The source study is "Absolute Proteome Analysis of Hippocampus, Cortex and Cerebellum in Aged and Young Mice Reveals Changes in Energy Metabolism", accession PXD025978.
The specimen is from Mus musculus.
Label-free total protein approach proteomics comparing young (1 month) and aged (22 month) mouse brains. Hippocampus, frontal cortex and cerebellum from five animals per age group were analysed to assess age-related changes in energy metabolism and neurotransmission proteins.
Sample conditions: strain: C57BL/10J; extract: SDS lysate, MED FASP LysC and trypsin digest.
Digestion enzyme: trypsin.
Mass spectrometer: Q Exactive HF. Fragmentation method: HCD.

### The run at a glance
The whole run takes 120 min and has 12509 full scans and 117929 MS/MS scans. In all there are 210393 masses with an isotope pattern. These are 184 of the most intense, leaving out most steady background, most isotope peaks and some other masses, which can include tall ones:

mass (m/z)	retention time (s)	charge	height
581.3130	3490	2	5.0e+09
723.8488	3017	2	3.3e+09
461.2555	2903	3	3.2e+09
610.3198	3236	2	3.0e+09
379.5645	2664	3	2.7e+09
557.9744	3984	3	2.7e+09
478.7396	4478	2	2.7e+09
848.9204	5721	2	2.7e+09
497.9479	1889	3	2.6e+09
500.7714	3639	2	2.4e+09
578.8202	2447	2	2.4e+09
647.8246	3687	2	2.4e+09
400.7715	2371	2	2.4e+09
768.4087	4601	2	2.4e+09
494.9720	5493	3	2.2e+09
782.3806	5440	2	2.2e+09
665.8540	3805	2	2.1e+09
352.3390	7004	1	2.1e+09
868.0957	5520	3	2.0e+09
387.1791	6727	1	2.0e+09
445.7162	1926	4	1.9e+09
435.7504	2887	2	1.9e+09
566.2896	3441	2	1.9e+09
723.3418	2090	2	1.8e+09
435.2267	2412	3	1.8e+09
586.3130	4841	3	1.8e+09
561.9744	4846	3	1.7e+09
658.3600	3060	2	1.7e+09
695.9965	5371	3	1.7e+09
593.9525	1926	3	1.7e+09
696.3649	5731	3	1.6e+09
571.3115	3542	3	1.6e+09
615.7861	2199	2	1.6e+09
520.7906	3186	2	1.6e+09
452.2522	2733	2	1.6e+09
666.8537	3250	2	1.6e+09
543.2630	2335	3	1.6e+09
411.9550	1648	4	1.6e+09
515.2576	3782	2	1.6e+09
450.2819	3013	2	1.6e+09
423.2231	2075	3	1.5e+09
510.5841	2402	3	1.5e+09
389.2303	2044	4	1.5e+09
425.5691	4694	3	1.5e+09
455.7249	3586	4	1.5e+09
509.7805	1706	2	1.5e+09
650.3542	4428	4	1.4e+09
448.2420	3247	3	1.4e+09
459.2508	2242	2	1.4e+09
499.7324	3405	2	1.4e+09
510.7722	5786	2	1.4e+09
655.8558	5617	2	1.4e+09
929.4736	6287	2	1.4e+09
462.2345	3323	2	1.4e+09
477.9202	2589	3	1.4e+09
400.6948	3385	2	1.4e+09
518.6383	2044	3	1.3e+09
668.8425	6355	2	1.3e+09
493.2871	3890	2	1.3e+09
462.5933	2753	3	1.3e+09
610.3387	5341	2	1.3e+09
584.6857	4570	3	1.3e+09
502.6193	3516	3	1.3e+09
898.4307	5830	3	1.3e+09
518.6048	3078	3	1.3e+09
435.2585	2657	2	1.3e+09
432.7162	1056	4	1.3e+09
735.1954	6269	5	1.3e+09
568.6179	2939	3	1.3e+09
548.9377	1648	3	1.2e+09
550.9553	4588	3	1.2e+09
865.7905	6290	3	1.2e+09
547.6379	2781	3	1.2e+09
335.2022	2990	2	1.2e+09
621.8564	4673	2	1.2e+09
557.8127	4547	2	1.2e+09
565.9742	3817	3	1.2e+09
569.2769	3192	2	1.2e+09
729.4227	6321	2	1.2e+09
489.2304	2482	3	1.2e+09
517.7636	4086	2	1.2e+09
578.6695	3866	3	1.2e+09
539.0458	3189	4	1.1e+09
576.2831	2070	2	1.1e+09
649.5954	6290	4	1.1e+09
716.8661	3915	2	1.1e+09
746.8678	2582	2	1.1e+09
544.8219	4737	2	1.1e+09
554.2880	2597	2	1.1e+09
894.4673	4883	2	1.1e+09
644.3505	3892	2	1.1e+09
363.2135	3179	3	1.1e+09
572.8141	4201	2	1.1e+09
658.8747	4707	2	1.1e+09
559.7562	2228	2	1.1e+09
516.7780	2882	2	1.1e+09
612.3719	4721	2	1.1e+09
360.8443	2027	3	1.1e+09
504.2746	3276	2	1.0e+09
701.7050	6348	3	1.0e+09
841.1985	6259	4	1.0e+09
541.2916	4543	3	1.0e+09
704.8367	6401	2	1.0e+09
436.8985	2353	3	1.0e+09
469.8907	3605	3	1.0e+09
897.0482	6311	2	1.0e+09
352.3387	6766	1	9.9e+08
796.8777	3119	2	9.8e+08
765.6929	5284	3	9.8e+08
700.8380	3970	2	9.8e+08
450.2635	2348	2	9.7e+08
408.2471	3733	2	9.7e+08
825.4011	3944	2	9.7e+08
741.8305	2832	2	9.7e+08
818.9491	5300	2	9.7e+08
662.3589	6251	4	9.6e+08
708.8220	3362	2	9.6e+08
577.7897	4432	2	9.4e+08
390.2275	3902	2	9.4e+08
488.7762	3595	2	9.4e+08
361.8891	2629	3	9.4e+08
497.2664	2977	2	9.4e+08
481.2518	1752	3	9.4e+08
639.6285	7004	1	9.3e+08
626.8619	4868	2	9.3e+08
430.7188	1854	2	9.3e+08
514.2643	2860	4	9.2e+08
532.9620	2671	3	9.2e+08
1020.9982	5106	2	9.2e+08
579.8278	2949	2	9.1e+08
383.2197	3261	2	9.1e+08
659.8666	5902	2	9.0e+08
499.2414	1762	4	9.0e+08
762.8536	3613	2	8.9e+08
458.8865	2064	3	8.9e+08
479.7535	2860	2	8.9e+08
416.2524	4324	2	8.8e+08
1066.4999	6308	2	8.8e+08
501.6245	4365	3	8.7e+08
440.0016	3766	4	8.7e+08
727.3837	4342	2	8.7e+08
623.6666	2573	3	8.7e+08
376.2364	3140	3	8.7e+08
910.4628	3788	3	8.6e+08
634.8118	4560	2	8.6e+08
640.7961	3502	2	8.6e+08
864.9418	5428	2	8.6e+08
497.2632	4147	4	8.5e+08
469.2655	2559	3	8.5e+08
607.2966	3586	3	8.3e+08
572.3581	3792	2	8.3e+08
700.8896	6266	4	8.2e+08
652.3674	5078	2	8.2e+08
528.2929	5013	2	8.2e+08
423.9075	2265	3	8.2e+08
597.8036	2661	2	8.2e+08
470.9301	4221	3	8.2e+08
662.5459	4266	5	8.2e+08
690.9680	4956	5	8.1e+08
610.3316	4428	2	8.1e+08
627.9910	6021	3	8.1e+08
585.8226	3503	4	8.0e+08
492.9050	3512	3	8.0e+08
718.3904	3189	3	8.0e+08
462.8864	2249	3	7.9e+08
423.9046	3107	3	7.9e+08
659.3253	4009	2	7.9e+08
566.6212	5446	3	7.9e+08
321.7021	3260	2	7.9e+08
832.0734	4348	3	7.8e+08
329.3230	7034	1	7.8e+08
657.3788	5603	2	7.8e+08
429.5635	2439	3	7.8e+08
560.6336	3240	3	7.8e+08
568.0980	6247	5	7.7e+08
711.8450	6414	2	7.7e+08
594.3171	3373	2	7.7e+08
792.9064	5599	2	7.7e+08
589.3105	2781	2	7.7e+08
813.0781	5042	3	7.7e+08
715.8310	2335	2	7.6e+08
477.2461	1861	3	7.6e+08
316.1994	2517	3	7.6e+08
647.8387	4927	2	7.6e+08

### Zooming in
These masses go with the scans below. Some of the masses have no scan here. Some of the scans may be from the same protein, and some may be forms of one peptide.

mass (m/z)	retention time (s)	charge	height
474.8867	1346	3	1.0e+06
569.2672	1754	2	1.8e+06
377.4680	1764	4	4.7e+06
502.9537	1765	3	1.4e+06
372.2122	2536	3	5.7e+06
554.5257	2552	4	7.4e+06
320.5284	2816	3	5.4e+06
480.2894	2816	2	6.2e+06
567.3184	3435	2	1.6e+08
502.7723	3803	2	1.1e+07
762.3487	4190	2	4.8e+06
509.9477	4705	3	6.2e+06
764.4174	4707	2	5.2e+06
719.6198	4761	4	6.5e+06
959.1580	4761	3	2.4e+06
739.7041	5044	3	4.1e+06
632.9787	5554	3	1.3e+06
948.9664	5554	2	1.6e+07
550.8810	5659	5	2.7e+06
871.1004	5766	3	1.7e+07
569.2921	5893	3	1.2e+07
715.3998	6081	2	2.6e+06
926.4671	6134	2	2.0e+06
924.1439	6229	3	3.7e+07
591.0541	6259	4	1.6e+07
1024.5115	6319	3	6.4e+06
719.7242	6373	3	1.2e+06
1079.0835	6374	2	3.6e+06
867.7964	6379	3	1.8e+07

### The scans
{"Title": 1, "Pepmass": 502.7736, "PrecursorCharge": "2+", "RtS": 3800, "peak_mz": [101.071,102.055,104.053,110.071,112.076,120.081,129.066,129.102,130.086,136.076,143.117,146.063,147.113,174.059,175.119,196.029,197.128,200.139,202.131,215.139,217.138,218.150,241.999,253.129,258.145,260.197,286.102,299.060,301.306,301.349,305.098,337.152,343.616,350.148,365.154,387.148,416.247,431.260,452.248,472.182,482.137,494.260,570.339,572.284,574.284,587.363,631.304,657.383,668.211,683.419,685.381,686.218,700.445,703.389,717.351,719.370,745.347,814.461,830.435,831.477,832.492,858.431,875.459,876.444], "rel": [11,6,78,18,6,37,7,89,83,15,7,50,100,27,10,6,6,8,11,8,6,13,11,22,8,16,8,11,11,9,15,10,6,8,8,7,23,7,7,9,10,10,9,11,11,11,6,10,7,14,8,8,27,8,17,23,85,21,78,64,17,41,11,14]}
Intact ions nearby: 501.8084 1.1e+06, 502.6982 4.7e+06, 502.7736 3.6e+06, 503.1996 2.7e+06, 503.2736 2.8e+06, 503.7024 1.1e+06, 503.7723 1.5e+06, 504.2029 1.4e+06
Explained peaks:
  104.053 immonium M
  129.102 y1-H2O+
  130.086 y1-NH3+
  146.063 a1+
  147.113 y1+
  174.059 b1+
  260.197 y2+
  305.098 b2+
  416.247 y7++
  431.260 y4+
  494.260 precursor-NH3++
  570.339 y5-NH3+
  574.284 b4+
  587.363 y5+
  631.304 b5+
  683.419 y6-NH3+
  700.445 y6+
  717.351 a6+
  745.347 b6+
  814.461 y7-NH3+
  830.435 a7+
  858.431 b7+
Leading candidate: [Acetyl]-MMLRGNLK - 99%

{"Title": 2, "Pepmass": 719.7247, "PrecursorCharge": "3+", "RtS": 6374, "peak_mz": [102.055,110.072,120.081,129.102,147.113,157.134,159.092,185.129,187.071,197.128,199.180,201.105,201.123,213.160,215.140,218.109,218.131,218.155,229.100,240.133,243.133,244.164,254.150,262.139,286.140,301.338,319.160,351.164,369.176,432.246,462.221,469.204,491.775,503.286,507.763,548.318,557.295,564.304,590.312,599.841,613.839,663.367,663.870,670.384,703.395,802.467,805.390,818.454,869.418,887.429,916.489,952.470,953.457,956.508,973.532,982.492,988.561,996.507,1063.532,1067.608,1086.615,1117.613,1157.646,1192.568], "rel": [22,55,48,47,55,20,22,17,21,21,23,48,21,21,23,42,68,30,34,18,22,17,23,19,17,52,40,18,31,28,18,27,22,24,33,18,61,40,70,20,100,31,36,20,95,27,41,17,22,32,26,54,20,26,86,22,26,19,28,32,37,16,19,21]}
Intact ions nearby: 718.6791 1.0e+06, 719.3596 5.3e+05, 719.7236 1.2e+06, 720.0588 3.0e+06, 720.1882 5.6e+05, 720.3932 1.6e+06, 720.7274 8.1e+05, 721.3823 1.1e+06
Explained peaks:
  102.055 a1+
  129.102 y1-H2O+
  147.113 y1+
  187.071 b2+
  262.139 y2+
  286.140 internal LGD
  319.160 y3+
  369.176 b4-H2O+
  432.246 y4+
  503.286 y5+
  590.312 y6+
  703.395 y7+
  802.467 y8+
  869.418 b9-H2O+
  887.429 b9+
  956.508 y10-NH3+
  973.532 y10+
  982.492 b10-H2O+
  1086.615 y11+
  1157.646 y12+
Leading candidate: EGISINCGLLALGNVISALGDK - 99%

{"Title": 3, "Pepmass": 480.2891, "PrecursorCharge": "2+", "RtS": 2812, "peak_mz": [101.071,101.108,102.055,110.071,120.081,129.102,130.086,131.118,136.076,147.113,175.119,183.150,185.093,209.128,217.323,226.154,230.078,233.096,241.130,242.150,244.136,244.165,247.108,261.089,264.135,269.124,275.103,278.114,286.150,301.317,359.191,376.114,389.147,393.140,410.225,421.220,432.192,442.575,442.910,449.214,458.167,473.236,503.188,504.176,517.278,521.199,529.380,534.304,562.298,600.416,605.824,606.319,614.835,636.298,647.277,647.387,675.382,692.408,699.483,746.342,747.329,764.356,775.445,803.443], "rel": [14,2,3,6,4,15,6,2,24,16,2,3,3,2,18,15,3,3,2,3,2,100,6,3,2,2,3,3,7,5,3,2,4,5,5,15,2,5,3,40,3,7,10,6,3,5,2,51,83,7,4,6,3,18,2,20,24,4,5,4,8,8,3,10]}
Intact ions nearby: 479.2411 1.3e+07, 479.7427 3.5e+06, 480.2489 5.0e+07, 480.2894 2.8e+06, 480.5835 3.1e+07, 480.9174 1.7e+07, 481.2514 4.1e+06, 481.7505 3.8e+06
Explained peaks:
  101.108 immonium K
  102.055 a1+
  129.102 y1-H2O+
  130.086 y1-NH3+
  147.113 y1+
  233.096 a2+
  261.089 b2+
  529.380 y4+
  600.416 y5+
  699.483 y6+
Leading candidate: EMVALLRK - 90%
Further peaks fit a co-eluting peptide: REYLLQYNDPK, charge 3, m/z 480.25; its peaks: y2+ 244.165, b2+ 286.150, y3+ 359.191, b3+ 449.214, y4+ 473.236, b4+ 562.298, y5+ 636.298, b5+ 675.382, y6+ 764.356, b6+ 803.443

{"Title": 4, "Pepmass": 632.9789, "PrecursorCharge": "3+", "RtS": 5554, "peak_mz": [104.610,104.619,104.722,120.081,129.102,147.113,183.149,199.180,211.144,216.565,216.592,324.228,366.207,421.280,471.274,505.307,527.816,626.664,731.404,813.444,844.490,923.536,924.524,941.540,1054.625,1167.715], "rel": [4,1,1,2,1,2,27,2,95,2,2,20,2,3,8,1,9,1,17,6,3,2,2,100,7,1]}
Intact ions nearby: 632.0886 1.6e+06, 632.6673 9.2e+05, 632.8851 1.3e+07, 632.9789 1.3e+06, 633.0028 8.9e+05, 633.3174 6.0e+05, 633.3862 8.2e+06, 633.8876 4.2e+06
Explained peaks:
  120.081 immonium F
  129.102 y1-H2O+
  147.113 y1+
  199.180 a2+
Leading candidate: LISESSPMNEFETLTAK - 60%

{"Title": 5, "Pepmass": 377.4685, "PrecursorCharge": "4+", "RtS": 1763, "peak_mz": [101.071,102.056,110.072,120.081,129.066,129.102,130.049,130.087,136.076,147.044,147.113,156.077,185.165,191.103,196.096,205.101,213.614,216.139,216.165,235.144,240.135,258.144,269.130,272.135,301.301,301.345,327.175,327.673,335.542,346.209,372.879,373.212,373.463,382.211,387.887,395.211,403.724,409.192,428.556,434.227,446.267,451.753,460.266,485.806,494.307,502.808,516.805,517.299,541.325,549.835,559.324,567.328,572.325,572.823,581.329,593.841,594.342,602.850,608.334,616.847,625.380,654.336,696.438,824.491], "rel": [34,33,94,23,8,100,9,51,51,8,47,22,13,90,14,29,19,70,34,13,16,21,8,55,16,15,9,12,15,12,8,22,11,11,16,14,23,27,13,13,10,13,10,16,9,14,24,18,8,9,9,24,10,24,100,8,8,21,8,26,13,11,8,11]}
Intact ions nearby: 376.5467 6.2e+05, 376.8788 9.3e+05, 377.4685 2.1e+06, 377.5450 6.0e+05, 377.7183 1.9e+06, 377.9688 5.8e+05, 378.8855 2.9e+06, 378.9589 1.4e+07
Explained peaks:
  101.071 immonium Q
  102.056 immonium E
  110.072 immonium H
  129.102 y1-H2O+
  130.087 y1-NH3+
  147.113 y1+
  196.096 b3-H2O++
  205.101 b3++
  258.144 y2-NH3+
  269.130 b4++
  272.135 b2+
  346.209 y3+
  373.212 precursor-NH3++++
  373.463 precursor-NH3++++ iso1
  387.887 b9+++
  395.211 b6-NH3++
  403.724 b6++
  409.192 b3+
  451.753 b7-NH3++
  460.266 b7++
  485.806 y8++
  516.805 b8++
  541.325 y9-NH3++
  549.835 y9++
  572.325 b9-H2O++
  581.329 b9++
  608.334 b10-NH3++
  616.847 b10++
Leading candidate: RDHQLRLLEAQK - 99%

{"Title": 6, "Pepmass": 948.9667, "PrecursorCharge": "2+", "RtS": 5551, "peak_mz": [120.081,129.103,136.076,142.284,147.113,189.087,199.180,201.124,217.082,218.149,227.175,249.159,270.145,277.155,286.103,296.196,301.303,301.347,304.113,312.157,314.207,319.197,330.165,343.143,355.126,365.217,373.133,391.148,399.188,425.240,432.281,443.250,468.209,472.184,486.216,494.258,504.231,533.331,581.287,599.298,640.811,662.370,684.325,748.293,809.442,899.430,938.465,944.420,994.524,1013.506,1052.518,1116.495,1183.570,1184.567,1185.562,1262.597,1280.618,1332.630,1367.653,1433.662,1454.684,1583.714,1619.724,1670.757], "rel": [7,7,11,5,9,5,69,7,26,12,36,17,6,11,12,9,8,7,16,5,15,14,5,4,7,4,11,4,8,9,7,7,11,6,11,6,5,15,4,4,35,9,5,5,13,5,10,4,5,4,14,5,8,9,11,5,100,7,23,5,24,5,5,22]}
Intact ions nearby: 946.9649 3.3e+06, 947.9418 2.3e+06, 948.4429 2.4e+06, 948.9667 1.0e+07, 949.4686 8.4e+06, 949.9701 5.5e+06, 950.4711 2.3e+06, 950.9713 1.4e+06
Explained peaks:
  120.081 immonium F
  129.103 y1-H2O+
  147.113 y1+
  189.087 internal SE-CO
  199.180 a2+
  201.124 y2-NH3+
  217.082 internal SE
  218.149 y2+
  227.175 b2+
  286.103 internal SES-H2O
  296.196 b3-H2O+
  304.113 internal SES
  312.157 internal ISE-H2O
  314.207 b3+
  319.197 y3+
  330.165 internal ISE
  343.143 internal PMN
  391.148 internal SESS
  425.240 b4-H2O+
  432.281 y4+
  443.250 b4+
  472.184 internal PMNE
  533.331 y5+
  599.298 b6-H2O+
  640.811 y11++
  662.370 y6+
  684.325 y12++
  748.293 internal PMNEFE
  809.442 y7+
  1052.518 y9+
  1183.570 y10+
  1184.567 y10+ iso1
  1185.562 y10+ iso2
  1262.597 y11-H2O+
  1280.618 y11+
  1367.653 y12+
  1454.684 y13+
  1583.714 y14+
  1670.757 y15+
Leading candidate: LISESSPMNEFETLTAK - 99%

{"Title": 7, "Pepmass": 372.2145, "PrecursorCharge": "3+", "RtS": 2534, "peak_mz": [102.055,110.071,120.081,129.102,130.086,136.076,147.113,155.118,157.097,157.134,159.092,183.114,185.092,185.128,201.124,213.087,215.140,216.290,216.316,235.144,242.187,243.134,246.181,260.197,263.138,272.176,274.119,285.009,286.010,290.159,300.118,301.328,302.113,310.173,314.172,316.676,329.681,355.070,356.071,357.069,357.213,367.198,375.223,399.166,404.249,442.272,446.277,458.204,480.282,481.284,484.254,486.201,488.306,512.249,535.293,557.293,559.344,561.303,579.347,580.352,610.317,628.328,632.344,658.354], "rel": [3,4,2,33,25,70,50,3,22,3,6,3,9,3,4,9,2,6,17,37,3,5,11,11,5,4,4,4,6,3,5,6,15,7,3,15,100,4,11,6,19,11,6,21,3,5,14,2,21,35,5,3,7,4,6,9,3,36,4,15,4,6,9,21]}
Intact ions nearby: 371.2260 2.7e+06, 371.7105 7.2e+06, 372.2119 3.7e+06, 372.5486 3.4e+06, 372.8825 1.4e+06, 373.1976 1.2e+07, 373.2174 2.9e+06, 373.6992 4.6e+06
Explained peaks:
  102.055 immonium E
  120.081 immonium F
  129.102 y1-H2O+
  130.086 y1-NH3+
  147.113 y1+
  329.681 b6++
  357.213 b3+
  658.354 b6+
Leading candidate: KVEPGFVPNK - 60%

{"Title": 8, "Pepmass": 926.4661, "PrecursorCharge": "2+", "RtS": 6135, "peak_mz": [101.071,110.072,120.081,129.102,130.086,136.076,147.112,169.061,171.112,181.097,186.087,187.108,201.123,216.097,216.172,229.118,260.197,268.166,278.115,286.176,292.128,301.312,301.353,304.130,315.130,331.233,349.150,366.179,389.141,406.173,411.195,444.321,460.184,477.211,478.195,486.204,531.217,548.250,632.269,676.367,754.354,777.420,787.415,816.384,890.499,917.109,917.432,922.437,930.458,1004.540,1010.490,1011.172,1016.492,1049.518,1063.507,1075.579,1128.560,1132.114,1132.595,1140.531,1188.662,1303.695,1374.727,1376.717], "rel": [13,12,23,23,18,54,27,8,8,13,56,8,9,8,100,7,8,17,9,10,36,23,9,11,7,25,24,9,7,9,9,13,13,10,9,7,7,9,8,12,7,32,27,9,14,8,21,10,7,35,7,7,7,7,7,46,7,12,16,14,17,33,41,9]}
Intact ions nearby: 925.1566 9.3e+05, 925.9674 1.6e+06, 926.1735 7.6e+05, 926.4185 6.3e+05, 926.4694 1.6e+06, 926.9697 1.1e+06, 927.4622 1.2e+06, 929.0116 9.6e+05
Explained peaks:
  101.071 immonium Q
  129.102 y1-H2O+
  130.086 y1-NH3+
  136.076 immonium Y
  147.112 y1+
  169.061 b2-NH3+
  186.087 b2+
  201.123 internal DL-CO
  229.118 internal DL
  260.197 y2+
  278.115 internal NY
  292.128 internal YQ
  315.130 internal QAD
  331.233 y3+
  349.150 b3+
  406.173 internal NYQ
  444.321 y4+
  460.184 b4-NH3+
  477.211 b4+
  478.195 internal YQAD
  531.217 b5-NH3+
  548.250 b5+
  676.367 y6+
  777.420 y7+
  890.499 y8+
  1004.540 y9+
  1075.579 y10+
  1188.662 y11+
  1303.695 y12+
  1374.727 y13+
Leading candidate: ANYQADLANITCEIAIK as its M+1 isotope - 90%

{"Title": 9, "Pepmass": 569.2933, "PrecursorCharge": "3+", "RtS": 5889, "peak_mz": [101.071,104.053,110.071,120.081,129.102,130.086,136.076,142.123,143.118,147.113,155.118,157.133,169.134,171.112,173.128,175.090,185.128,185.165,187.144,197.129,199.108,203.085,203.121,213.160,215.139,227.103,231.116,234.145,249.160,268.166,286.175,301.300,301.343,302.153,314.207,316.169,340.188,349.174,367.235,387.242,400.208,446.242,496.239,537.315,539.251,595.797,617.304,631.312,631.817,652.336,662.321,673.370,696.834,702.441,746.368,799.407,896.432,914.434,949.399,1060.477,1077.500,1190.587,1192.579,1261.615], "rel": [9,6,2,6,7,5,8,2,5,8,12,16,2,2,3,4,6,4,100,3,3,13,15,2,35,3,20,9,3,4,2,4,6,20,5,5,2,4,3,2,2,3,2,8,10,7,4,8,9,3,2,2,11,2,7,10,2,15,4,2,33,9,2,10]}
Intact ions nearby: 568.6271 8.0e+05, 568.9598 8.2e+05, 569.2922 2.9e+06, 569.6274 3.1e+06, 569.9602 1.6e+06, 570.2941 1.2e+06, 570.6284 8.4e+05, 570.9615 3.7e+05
Explained peaks:
  104.053 immonium M
  120.081 immonium F
  129.102 y1-H2O+
  130.086 y1-NH3+
  136.076 immonium Y
  147.113 y1+
  157.133 internal AI-CO
  175.090 internal MA-CO
  185.128 internal AI
  185.165 internal LV-CO
  187.144 a2+
  197.129 b2-H2O+
  203.085 internal MA
  203.121 internal VM-CO
  213.160 internal LV
  215.139 b2+
  231.116 internal VM
  234.145 y2+
  302.153 internal VMA
  314.207 b3+
  316.169 internal MAI
  400.208 y6++
  537.315 y4+
  539.251 y8++
  595.797 y9++
  631.312 y10++
  631.817 y10++ iso1
  652.336 y5+
  696.834 y11++
  746.368 y12++
  799.407 y6+
  896.432 y7-H2O+
  914.434 y7+
  1060.477 y8-NH3+
  1077.500 y8+
  1190.587 y9+
  1261.615 y10+
Leading candidate: TLVMAIYDFDRFSK - 99%

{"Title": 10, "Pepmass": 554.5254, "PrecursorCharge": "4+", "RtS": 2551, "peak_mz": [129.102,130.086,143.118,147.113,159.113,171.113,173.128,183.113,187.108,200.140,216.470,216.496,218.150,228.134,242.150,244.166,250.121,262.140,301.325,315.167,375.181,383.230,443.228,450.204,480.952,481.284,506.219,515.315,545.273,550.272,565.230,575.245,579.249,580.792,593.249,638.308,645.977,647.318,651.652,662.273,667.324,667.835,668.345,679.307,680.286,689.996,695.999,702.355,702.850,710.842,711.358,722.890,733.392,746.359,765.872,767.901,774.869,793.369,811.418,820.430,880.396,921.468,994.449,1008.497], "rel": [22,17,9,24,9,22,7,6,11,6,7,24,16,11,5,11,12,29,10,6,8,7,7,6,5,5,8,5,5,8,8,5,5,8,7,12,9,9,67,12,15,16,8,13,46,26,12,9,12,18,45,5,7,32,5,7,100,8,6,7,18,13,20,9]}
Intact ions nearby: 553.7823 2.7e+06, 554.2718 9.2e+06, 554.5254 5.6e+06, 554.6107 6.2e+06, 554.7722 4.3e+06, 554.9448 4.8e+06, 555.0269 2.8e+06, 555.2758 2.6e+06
Explained peaks:
  129.102 y1-H2O+
  130.086 y1-NH3+
  147.113 y1+
  262.140 y2+
  375.181 b3+
  506.219 b4+
  575.245 b5-H2O+
  593.249 b5+
  651.652 b18+++
  662.273 b6-H2O+
  680.286 b6+
  689.996 b19+++
  702.850 y13-NH3++
  711.358 y13++
  767.901 y14++
  793.369 b7+
  811.418 y15++
  880.396 b8+
Leading candidate: RMSMSSISSGSARRPVFDDK as its M+1 isotope - 90%

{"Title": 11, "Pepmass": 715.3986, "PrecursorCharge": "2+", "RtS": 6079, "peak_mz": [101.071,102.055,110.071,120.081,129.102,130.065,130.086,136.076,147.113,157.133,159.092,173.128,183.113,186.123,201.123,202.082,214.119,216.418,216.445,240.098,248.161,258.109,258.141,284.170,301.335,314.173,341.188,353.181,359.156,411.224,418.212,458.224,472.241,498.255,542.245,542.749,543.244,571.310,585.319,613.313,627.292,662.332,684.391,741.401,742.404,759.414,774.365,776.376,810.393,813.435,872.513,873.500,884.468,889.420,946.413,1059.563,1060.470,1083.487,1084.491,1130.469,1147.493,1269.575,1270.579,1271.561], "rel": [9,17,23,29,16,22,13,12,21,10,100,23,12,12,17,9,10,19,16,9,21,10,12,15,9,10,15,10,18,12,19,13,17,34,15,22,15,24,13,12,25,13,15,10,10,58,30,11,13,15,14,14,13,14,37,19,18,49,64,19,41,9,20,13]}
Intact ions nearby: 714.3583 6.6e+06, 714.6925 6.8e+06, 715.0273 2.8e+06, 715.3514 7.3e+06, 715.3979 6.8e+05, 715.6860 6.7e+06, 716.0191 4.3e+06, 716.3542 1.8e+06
Explained peaks:
  120.081 immonium F
  129.102 y1-H2O+
  130.086 y1-NH3+
  147.113 y1+
  258.141 b3+
  418.212 y4+
  662.332 y6+
  776.376 y7+
  1059.563 y10+
Leading candidate: IGSIGIINPFPACK - 85%
Further peaks fit a co-eluting peptide: VTEQLIEAISNGDFESYTK, charge 3, m/z 715.35; its peaks: b2+ 201.123, y2+ 248.161, y3+ 411.224, b4+ 458.224, y4+ 498.255, b5+ 571.310, b6+ 684.391, y6+ 774.365, b7+ 813.435, b8+ 884.468, y8+ 946.413, y10+ 1147.493

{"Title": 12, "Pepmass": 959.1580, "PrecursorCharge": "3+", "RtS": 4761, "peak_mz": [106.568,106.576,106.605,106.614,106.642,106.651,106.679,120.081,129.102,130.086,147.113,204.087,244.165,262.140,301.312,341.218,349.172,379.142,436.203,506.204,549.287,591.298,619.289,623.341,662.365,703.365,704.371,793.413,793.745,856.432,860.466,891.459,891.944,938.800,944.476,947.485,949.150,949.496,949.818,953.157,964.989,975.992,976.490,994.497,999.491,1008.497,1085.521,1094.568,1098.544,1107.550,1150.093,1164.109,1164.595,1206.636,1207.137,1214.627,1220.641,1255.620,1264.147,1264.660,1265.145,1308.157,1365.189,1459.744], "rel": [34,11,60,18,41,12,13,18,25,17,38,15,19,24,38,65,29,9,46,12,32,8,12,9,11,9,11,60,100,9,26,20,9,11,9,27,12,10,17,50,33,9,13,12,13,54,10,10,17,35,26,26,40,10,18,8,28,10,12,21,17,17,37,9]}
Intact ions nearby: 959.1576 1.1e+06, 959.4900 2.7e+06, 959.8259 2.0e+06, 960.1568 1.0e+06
Explained peaks:
  120.081 immonium F
  129.102 y1-H2O+
  130.086 y1-NH3+
  147.113 y1+
  262.140 y2+
  349.172 y3+
  436.203 y4+
  549.287 y5+
  662.365 y6+
  860.466 y8+
  891.459 b17++
  953.157 precursor-H2O+++
  964.989 b18++
  999.491 b19-H2O++
  1008.497 b19++
  1094.568 y10+
  1098.544 b21-H2O++
  1107.550 b21++
  1164.109 b22++
  1214.627 b11-NH3+
  1220.641 b23++
  1255.620 b24-NH3++
  1264.147 b24++
  1264.660 b24++ iso1
  1265.145 y24-H2O++
  1365.189 b26++
Leading candidate: NLTRATARSPYFSASSAFSPTILSSDK - 90%

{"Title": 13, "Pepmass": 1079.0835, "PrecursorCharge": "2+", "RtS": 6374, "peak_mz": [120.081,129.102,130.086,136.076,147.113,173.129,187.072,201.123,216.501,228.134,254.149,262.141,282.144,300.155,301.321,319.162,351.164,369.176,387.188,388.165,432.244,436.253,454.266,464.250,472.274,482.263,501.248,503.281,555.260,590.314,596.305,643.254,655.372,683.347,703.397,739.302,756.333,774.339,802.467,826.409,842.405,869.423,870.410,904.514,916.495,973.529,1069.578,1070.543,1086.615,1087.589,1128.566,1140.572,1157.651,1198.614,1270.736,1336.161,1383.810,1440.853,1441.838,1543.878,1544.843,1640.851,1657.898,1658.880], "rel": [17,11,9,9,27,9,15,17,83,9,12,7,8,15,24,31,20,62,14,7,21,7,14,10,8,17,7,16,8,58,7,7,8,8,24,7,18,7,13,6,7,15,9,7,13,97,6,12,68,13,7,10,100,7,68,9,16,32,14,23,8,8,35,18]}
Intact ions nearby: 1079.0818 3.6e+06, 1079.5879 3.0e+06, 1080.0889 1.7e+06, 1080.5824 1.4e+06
Same neutral mass as scan 2, at another charge and at about the same time. Recurring here: that scan's y4+, y5+, y6+, y7+, y8+, y10+, y11+ and y12+.
Explained peaks:
  129.102 y1-H2O+
  130.086 y1-NH3+
  147.113 y1+
  173.129 internal IS-CO
  187.072 b2+
  201.123 internal IS
  228.134 internal IN
  262.141 y2+
  282.144 b3-H2O+
  300.155 b3+
  319.162 y3+
  369.176 b4-H2O+
  387.188 b4+
  388.165 internal INCG
  432.244 y4+
  482.263 b5-H2O+
  503.281 y5+
  590.314 y6+
  596.305 b6-H2O+
  703.397 y7+
  756.333 b8-H2O+
  774.339 b8+
  802.467 y8+
  869.423 b9-H2O+
  870.410 b9-NH3+
  916.495 y9+
  973.529 y10+
  1069.578 y11-NH3+
  1086.615 y11+
  1157.651 y12+
  1270.736 y13+
  1383.810 y14+
  1440.853 y15+
  1640.851 y17-NH3+
  1657.898 y17+
Leading candidate: EGISINCGLLALGNVISALGDK - 99%

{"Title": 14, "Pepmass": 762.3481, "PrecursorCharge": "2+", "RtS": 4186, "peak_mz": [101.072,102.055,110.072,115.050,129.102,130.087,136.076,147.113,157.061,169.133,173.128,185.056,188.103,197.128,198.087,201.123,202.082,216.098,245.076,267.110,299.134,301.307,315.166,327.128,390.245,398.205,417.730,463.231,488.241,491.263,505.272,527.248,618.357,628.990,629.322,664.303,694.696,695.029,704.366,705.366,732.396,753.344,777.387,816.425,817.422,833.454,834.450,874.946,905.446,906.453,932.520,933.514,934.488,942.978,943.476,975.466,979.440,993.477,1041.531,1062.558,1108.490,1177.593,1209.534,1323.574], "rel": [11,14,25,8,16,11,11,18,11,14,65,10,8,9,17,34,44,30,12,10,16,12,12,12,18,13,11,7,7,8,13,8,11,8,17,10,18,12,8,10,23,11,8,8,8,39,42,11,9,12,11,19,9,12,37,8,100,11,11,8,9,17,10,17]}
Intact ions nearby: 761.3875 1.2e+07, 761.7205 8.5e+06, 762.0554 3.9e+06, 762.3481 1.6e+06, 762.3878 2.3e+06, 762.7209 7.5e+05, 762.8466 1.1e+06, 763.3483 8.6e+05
Explained peaks:
  101.072 immonium Q
  102.055 immonium E
  129.102 y1-H2O+
  130.087 y1-NH3+
  147.113 y1+
  173.128 a2+
  201.123 b2+
  315.166 b3+
  398.205 b4-H2O+
  491.263 y4+
  527.248 b5-H2O+
  753.344 y6+
  979.440 y8+
  1108.490 y9+
  1209.534 y10+
  1323.574 y11+
Leading candidate: TVNTEPEMMQCLK - 99%
Further peaks fit a co-eluting peptide: SNPVHEIQSLDEVTNLDRSK, charge 3, m/z 761.05; its peaks: b2+ 202.082, b3+ 299.134, y3+ 390.245, y4+ 505.272, y5+ 618.357, b6+ 664.303, y6+ 732.396, b7+ 777.387, b8+ 905.446, y8+ 932.520

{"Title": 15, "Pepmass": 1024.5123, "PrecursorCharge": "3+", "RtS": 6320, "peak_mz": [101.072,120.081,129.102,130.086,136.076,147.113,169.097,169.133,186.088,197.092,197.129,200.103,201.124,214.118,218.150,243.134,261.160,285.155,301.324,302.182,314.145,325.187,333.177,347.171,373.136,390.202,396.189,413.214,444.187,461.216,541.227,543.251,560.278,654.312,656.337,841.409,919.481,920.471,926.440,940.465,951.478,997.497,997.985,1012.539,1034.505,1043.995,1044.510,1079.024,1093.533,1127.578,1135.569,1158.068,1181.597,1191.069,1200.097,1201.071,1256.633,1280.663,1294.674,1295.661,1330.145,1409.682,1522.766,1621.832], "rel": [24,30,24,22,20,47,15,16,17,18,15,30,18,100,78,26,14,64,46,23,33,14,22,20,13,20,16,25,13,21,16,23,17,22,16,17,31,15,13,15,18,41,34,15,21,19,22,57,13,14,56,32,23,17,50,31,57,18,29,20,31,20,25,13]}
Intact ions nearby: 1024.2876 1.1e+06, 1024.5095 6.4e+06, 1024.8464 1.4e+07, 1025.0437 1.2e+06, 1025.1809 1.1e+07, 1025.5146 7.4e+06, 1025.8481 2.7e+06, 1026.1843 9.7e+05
Explained peaks:
  101.072 immonium Q
  120.081 immonium F
  129.102 y1-H2O+
  130.086 y1-NH3+
  136.076 immonium Y
  147.113 y1+
  186.088 internal NA
  197.092 b2-NH3+
  200.103 internal AQ
  201.124 y2-NH3+
  214.118 b2+
  218.150 y2+
  243.134 internal LE
  261.160 internal FL
  285.155 b3+
  314.145 internal NAQ
  333.177 y3+
  347.171 internal AQF
  373.136 internal NEE
  390.202 internal FLE
  396.189 b4-NH3+
  413.214 b4+
  461.216 internal NAQF
  543.251 b5-NH3+
  560.278 b5+
  656.337 b6-NH3+
  919.481 y8+
  940.465 y16++
  997.497 y17++
  1034.505 y9+
  1079.024 y18++
  1135.569 y19++
  1181.597 y10+
  1191.069 y20-H2O++
  1200.097 y20++
  1256.633 y21++
  1294.674 y11+
  1330.145 y22++
  1409.682 y12+
  1522.766 y13+
  1621.832 y14+
Leading candidate: VNAQFLELYNEEVLDLFDTTRDIDAK - 99%

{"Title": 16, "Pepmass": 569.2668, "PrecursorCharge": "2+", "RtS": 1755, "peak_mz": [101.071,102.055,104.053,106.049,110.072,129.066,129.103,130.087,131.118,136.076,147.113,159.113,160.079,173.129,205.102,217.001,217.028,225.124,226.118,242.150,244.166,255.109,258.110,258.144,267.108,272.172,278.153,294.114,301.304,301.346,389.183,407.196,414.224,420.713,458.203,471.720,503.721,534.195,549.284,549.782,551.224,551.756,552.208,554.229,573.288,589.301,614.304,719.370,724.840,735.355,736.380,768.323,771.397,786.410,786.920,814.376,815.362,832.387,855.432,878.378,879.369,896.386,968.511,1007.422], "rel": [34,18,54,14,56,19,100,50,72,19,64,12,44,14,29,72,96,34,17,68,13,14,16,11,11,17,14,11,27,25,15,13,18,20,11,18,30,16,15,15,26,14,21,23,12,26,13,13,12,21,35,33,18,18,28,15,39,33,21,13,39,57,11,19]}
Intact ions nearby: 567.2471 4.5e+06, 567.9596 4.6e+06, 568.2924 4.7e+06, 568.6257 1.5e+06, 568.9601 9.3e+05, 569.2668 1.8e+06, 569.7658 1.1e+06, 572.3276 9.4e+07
Explained peaks:
  101.071 immonium Q
  102.055 immonium E
  104.053 immonium M
  129.103 y1-H2O+
  130.087 y1-NH3+
  147.113 y1+
  225.124 b2-NH3+
  242.150 b2+
  278.153 y2+
  389.183 y3-H2O+
  407.196 y3+
  503.721 y8-H2O++
  554.229 y4+
  589.301 y5-CH4SO+
  768.323 y6+
  832.387 y7-CH4SO+
  878.378 y7-H2O+
  896.386 y7+
  1007.422 y8-NH3+
Leading candidate: LQQDVM[Oxidation]EMK - 99%

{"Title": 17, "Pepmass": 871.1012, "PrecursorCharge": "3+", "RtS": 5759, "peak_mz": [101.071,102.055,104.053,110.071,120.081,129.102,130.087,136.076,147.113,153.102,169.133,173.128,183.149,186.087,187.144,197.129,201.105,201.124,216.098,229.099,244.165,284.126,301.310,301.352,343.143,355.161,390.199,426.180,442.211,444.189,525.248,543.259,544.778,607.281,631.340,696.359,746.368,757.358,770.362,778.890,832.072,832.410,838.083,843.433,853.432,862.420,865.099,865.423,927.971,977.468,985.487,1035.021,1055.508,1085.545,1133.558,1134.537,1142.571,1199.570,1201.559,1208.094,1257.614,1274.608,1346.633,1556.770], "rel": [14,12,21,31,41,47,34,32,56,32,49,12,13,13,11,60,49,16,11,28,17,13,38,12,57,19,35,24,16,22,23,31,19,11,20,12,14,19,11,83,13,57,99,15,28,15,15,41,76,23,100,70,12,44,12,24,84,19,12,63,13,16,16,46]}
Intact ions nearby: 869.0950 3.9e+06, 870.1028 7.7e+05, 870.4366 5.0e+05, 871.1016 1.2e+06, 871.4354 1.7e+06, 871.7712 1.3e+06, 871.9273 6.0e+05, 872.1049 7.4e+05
Explained peaks:
  101.071 immonium Q
  102.055 immonium E
  104.053 immonium M
  129.102 y1-H2O+
  130.087 y1-NH3+
  147.113 y1+
  169.133 a2+
  173.128 internal TV-CO
  186.087 internal GQ
  197.129 b2+
  201.105 internal PM-CO
  201.124 internal TV
  216.098 internal NT
  229.099 internal PM
  343.143 internal PMN
  390.199 y4+
  442.211 b4+
  444.189 internal PMNT
  525.248 b5-H2O+
  543.259 b5+
  544.778 y9++
  631.340 y6+
  746.368 y7+
  757.358 b7+
  778.890 y13++
  862.420 y15-H2O++
  865.099 precursor-H2O+++
  865.423 precursor-NH3+++
  927.971 y16++
  985.487 y17++
  1035.021 y18++
  1055.508 b10+
  1085.545 y19++
  1133.558 y20-H2O++
  1142.571 y20++
  1199.570 y10-H2O+
  1208.094 y21++
  1346.633 y11+
  1556.770 y13+
Leading candidate: VPMNTVDLGQPIEEWRDLQGGEK - 99%

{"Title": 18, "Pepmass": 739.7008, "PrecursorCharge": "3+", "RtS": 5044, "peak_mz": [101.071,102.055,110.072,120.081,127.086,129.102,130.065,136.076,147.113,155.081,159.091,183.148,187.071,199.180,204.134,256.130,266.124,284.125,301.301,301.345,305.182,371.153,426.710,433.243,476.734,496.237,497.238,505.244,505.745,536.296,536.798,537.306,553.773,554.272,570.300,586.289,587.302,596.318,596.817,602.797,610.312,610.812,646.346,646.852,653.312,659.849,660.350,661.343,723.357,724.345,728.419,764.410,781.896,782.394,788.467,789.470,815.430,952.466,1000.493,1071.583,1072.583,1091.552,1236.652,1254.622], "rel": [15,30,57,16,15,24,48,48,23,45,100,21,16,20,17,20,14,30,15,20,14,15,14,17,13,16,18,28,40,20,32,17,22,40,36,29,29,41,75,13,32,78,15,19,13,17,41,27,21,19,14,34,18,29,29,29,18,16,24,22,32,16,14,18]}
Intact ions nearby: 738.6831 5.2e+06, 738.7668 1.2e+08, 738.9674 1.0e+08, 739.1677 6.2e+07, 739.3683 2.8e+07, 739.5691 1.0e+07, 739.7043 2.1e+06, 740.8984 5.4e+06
Explained peaks:
  101.071 immonium Q
  102.055 immonium E
  110.072 immonium H
  120.081 immonium F
  129.102 y1-H2O+
  147.113 y1+
  204.134 y2+
  536.296 y10++
  536.798 y10++ iso1
  653.312 b6+
  781.896 y15++
  782.394 y15++ iso1
  788.467 y7+
  789.470 y7+ iso1
  1071.583 y10+
  1072.583 y10+ iso1
Leading candidate: IEGCHICTSVTPGEPQVFLGK as its M+2 isotope - 50%

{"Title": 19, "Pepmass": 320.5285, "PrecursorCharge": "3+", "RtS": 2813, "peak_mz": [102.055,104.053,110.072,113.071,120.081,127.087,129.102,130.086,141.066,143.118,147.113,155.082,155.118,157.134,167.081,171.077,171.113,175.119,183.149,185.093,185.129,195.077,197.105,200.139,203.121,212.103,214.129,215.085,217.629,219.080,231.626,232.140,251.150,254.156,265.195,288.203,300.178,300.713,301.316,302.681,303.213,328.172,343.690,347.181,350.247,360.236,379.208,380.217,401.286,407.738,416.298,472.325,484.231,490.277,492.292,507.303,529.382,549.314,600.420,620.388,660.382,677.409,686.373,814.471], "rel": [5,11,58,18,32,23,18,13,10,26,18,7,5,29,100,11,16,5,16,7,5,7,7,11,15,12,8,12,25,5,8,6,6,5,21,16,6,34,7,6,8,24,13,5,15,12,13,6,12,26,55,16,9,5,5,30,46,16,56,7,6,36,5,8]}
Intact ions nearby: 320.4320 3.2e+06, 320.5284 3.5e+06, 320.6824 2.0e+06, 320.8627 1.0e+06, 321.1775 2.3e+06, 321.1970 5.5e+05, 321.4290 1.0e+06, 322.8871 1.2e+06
The same neutral mass as scan 3, at another charge and at about the same time. The peaks in common include scan 3's y1+, y4+ and y5+.
Explained peaks:
  102.055 a1+
  104.053 immonium M
  129.102 y1-H2O+
  130.086 y1-NH3+
  147.113 y1+
  200.139 y3-NH3++
  265.195 y4++
  300.713 y5++
  303.213 y2+
  350.247 y6++
  416.298 y3+
  529.382 y4+
  600.420 y5+
Leading candidate: EMVALLRK - 99%

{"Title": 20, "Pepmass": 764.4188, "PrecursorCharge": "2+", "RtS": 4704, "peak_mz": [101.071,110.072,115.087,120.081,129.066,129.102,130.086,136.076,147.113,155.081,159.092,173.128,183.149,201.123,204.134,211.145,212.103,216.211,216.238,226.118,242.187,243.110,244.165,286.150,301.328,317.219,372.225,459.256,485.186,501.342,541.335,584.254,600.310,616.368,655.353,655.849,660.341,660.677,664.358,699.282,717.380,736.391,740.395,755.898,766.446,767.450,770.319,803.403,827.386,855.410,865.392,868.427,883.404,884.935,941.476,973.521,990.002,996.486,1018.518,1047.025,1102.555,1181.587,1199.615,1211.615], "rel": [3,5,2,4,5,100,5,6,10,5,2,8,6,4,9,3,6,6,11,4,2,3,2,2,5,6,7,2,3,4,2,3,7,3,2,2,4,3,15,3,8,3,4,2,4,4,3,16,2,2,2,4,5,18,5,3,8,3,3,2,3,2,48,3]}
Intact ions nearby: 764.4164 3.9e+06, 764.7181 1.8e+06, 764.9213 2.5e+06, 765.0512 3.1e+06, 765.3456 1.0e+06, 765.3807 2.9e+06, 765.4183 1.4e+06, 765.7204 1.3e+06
Explained peaks:
  129.102 y1-H2O+
  130.086 y1-NH3+
  147.113 y1+
  173.128 a2+
  201.123 b2+
  204.134 y2+
  317.219 y3+
  485.186 internal PEEE
  501.342 y5+
  584.254 internal PEEEV
  600.310 y11++
  616.368 y6+
  655.353 y12-H2O++
  655.849 y12-NH3++
  664.358 y12++
  699.282 internal PEEEVD
  755.898 precursor-NH3++
  973.521 y9+
  1102.555 y10+
  1199.615 y11+
  1211.615 b11+
Leading candidate: SLKPEEEVDALLGK - 99%

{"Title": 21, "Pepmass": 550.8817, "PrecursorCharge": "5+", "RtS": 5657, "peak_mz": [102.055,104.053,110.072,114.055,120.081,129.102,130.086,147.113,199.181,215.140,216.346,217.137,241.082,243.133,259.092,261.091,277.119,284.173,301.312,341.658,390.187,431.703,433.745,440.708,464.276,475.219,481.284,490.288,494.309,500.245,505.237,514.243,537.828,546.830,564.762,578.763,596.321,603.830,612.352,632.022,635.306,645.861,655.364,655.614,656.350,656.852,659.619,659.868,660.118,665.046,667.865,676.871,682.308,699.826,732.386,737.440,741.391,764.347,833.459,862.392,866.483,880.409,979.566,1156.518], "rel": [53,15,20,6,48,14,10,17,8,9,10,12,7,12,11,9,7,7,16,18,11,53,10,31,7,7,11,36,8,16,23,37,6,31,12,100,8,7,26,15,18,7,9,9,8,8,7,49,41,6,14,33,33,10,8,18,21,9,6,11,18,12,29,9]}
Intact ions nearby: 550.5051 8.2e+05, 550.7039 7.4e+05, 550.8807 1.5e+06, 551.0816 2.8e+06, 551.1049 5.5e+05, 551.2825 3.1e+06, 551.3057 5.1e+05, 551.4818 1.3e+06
Explained peaks:
  102.055 immonium E
  104.053 immonium M
  110.072 immonium H
  120.081 immonium F
  129.102 y1-H2O+
  130.086 y1-NH3+
  147.113 y1+
  215.140 internal EL-CO
  241.082 internal EE-H2O
  243.133 internal EL
  259.092 internal EE
  261.091 internal EM
  277.119 internal FE
  284.173 y2+
  341.658 b6++
  390.187 b7++
  431.703 b8-H2O++
  433.745 y7++
  440.708 b8++
  464.276 b4+
  475.219 internal PTFE
  481.284 y8-H2O++
  490.288 y8++
  494.309 y4+
  505.237 b9-H2O++
  514.243 b9++
  537.828 y9-H2O++
  546.830 y9++
  578.763 b10++
  603.830 y10-NH3++
  612.352 y10++
  635.306 b11++
  667.865 y11-H2O++
  676.871 y11++
  682.308 b6+
  699.826 b12++
  732.386 y12-H2O++
  737.440 y6+
  741.391 y12++
  764.347 b13++
  862.392 b8-H2O+
  866.483 y7+
  880.409 b8+
  979.566 y8+
  1156.518 b10+
Leading candidate: GRLHCDPTFELEEMILESRPLHK - 99%

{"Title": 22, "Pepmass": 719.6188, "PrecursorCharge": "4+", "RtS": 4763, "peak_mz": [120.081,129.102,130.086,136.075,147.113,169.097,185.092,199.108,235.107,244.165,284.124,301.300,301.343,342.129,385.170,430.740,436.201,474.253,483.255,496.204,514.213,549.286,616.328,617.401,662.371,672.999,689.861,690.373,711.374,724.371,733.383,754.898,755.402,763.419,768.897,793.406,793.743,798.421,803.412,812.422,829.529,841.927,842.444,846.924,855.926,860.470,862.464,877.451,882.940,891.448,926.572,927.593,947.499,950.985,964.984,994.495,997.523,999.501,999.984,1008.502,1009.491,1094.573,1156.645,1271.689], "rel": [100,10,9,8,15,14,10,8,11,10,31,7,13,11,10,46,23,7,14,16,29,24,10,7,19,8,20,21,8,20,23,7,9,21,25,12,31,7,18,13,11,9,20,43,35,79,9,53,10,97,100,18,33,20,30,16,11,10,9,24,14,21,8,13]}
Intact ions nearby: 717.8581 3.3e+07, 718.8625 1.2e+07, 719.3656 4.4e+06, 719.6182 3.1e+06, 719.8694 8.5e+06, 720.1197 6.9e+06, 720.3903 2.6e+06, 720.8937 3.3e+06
Same neutral mass as scan 12, at another charge and at about the same time. The peaks in common include that scan's b18++, b19++, y1+, y4+, y5+, y6+, y8+ and y10+.
Explained peaks:
  120.081 immonium F
  129.102 y1-H2O+
  130.086 y1-NH3+
  136.075 immonium Y
  147.113 y1+
  185.092 internal SP
  199.108 internal PT
  235.107 internal FS
  430.740 y8++
  436.201 y4+
  474.253 y9++
  549.286 y5+
  616.328 b11++
  662.371 y6+
  689.861 b12++
  711.374 b7-NH3+
  724.371 b13-H2O++
  733.383 b13++
  763.419 y7+
  768.897 b14++
  803.412 b15-H2O++
  812.422 b15++
  846.924 b16-H2O++
  855.926 b16++
  860.470 y8+
  882.940 b17-NH3++
  891.448 b17++
  947.499 y9+
  964.984 b18++
  999.501 b19-H2O++
  999.984 b19-NH3++
  1008.502 b19++
  1094.573 y10+
Leading candidate: NLTRATARSPYFSASSAFSPTILSSDK - 99%

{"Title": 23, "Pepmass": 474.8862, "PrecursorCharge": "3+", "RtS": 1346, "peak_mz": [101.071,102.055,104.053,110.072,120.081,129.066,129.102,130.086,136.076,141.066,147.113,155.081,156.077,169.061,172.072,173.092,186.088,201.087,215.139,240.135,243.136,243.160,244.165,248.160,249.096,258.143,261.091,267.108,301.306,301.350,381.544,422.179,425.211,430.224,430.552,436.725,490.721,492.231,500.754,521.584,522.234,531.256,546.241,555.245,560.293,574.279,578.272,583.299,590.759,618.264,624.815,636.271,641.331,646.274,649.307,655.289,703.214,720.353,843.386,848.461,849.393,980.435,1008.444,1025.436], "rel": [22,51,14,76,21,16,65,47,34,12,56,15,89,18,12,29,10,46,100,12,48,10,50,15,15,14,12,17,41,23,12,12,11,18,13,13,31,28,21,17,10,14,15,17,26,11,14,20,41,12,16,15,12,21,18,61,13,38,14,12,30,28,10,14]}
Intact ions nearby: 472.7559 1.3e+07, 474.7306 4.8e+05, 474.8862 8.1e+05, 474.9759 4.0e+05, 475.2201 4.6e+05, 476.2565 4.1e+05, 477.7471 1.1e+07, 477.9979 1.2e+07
Explained peaks:
  102.055 immonium E
  104.053 immonium M
  110.072 immonium H
  156.077 y1+
  173.092 internal EA-CO
  201.087 internal EA
  215.139 a2+
  243.136 b2+
  261.091 internal EM
  267.108 y2-H2O+
  422.179 y3+
  425.211 b4-H2O+
  490.721 y8++
  492.231 b9-H2O++
  546.241 y9-H2O++
  555.245 y9++
  578.272 y4+
  590.759 y10++
  646.274 y11-H2O++
  649.307 y5+
  655.289 y11++
  720.353 y6+
  849.393 y7+
  980.435 y8+
Leading candidate: LEAEMEAARHEH - 99%

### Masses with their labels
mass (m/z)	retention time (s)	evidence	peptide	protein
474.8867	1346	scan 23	LEAEMEAARHEH	Pspc1
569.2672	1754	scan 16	LQQDVM[Oxidation]EMK	Kif21a
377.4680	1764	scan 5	RDHQLRLLEAQK	Kif21a
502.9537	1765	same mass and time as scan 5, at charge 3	RDHQLRLLEAQK	Kif21a
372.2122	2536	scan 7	KVEPGFVPNK (uncertain)	Stk32c, if the peptide is right
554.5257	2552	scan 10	RMSMSSISSGSARRPVFDDK as its M+1 isotope	Stk32c
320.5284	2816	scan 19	EMVALLRK	Stk32c
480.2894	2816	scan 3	EMVALLRK	Stk32c
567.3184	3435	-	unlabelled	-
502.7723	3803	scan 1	[Acetyl]-MMLRGNLK	Pspc1
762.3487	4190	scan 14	TVNTEPEMMQCLK	Kif21a
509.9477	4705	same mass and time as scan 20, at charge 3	SLKPEEEVDALLGK	Syt2
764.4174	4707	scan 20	SLKPEEEVDALLGK	Syt2
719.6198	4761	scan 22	NLTRATARSPYFSASSAFSPTILSSDK	Kif21a
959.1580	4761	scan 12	NLTRATARSPYFSASSAFSPTILSSDK	Kif21a
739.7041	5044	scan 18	IEGCHICTSVTPGEPQVFLGK as its M+2 isotope (only a guess)	Kif21a, if the peptide is right
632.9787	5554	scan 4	LISESSPMNEFETLTAK (uncertain)	Kif21a, if the peptide is right
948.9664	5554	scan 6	LISESSPMNEFETLTAK	Kif21a
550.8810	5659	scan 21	GRLHCDPTFELEEMILESRPLHK	Stk32c
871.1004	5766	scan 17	VPMNTVDLGQPIEEWRDLQGGEK	Syt2
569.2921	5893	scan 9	TLVMAIYDFDRFSK	Syt2
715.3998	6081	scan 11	IGSIGIINPFPACK	a variant or close relative of Kif21a
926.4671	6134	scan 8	ANYQADLANITCEIAIK as its M+1 isotope	Kif21a
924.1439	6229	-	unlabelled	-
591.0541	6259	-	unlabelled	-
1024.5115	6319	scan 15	VNAQFLELYNEEVLDLFDTTRDIDAK	Kif21a
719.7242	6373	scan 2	EGISINCGLLALGNVISALGDK	Kif21a
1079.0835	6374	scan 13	EGISINCGLLALGNVISALGDK	Kif21a
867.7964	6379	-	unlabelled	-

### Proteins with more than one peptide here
- Scans 1 and 23: 2 peptides of Paraspeckle component 1 (Pspc1, Q8R326). These scans cover residues 1-8 and 303-314 of its 523 residues.
- Scans 2, 5, 6, 8, 11, 12, 13, 14, 15, 16 and 22: 9 peptides of Kinesin-like protein KIF21A (Kif21a, Q9QXL2) or of its close relatives. Scans 4 and 18 may belong here too.
- Scans 3, 10, 19 and 21: 3 peptides of Serine/threonine-protein kinase 32C (Stk32c, Q8QZV4). These scans cover residues 67-86, 325-332 and 376-398 of its 488 residues. Scan 7 may belong here too.
- Scans 9, 17 and 20: 3 peptides of Synaptotagmin-2 (Syt2, P46097). These scans cover residues 224-237, 246-268 and 407-420 of its 422 residues.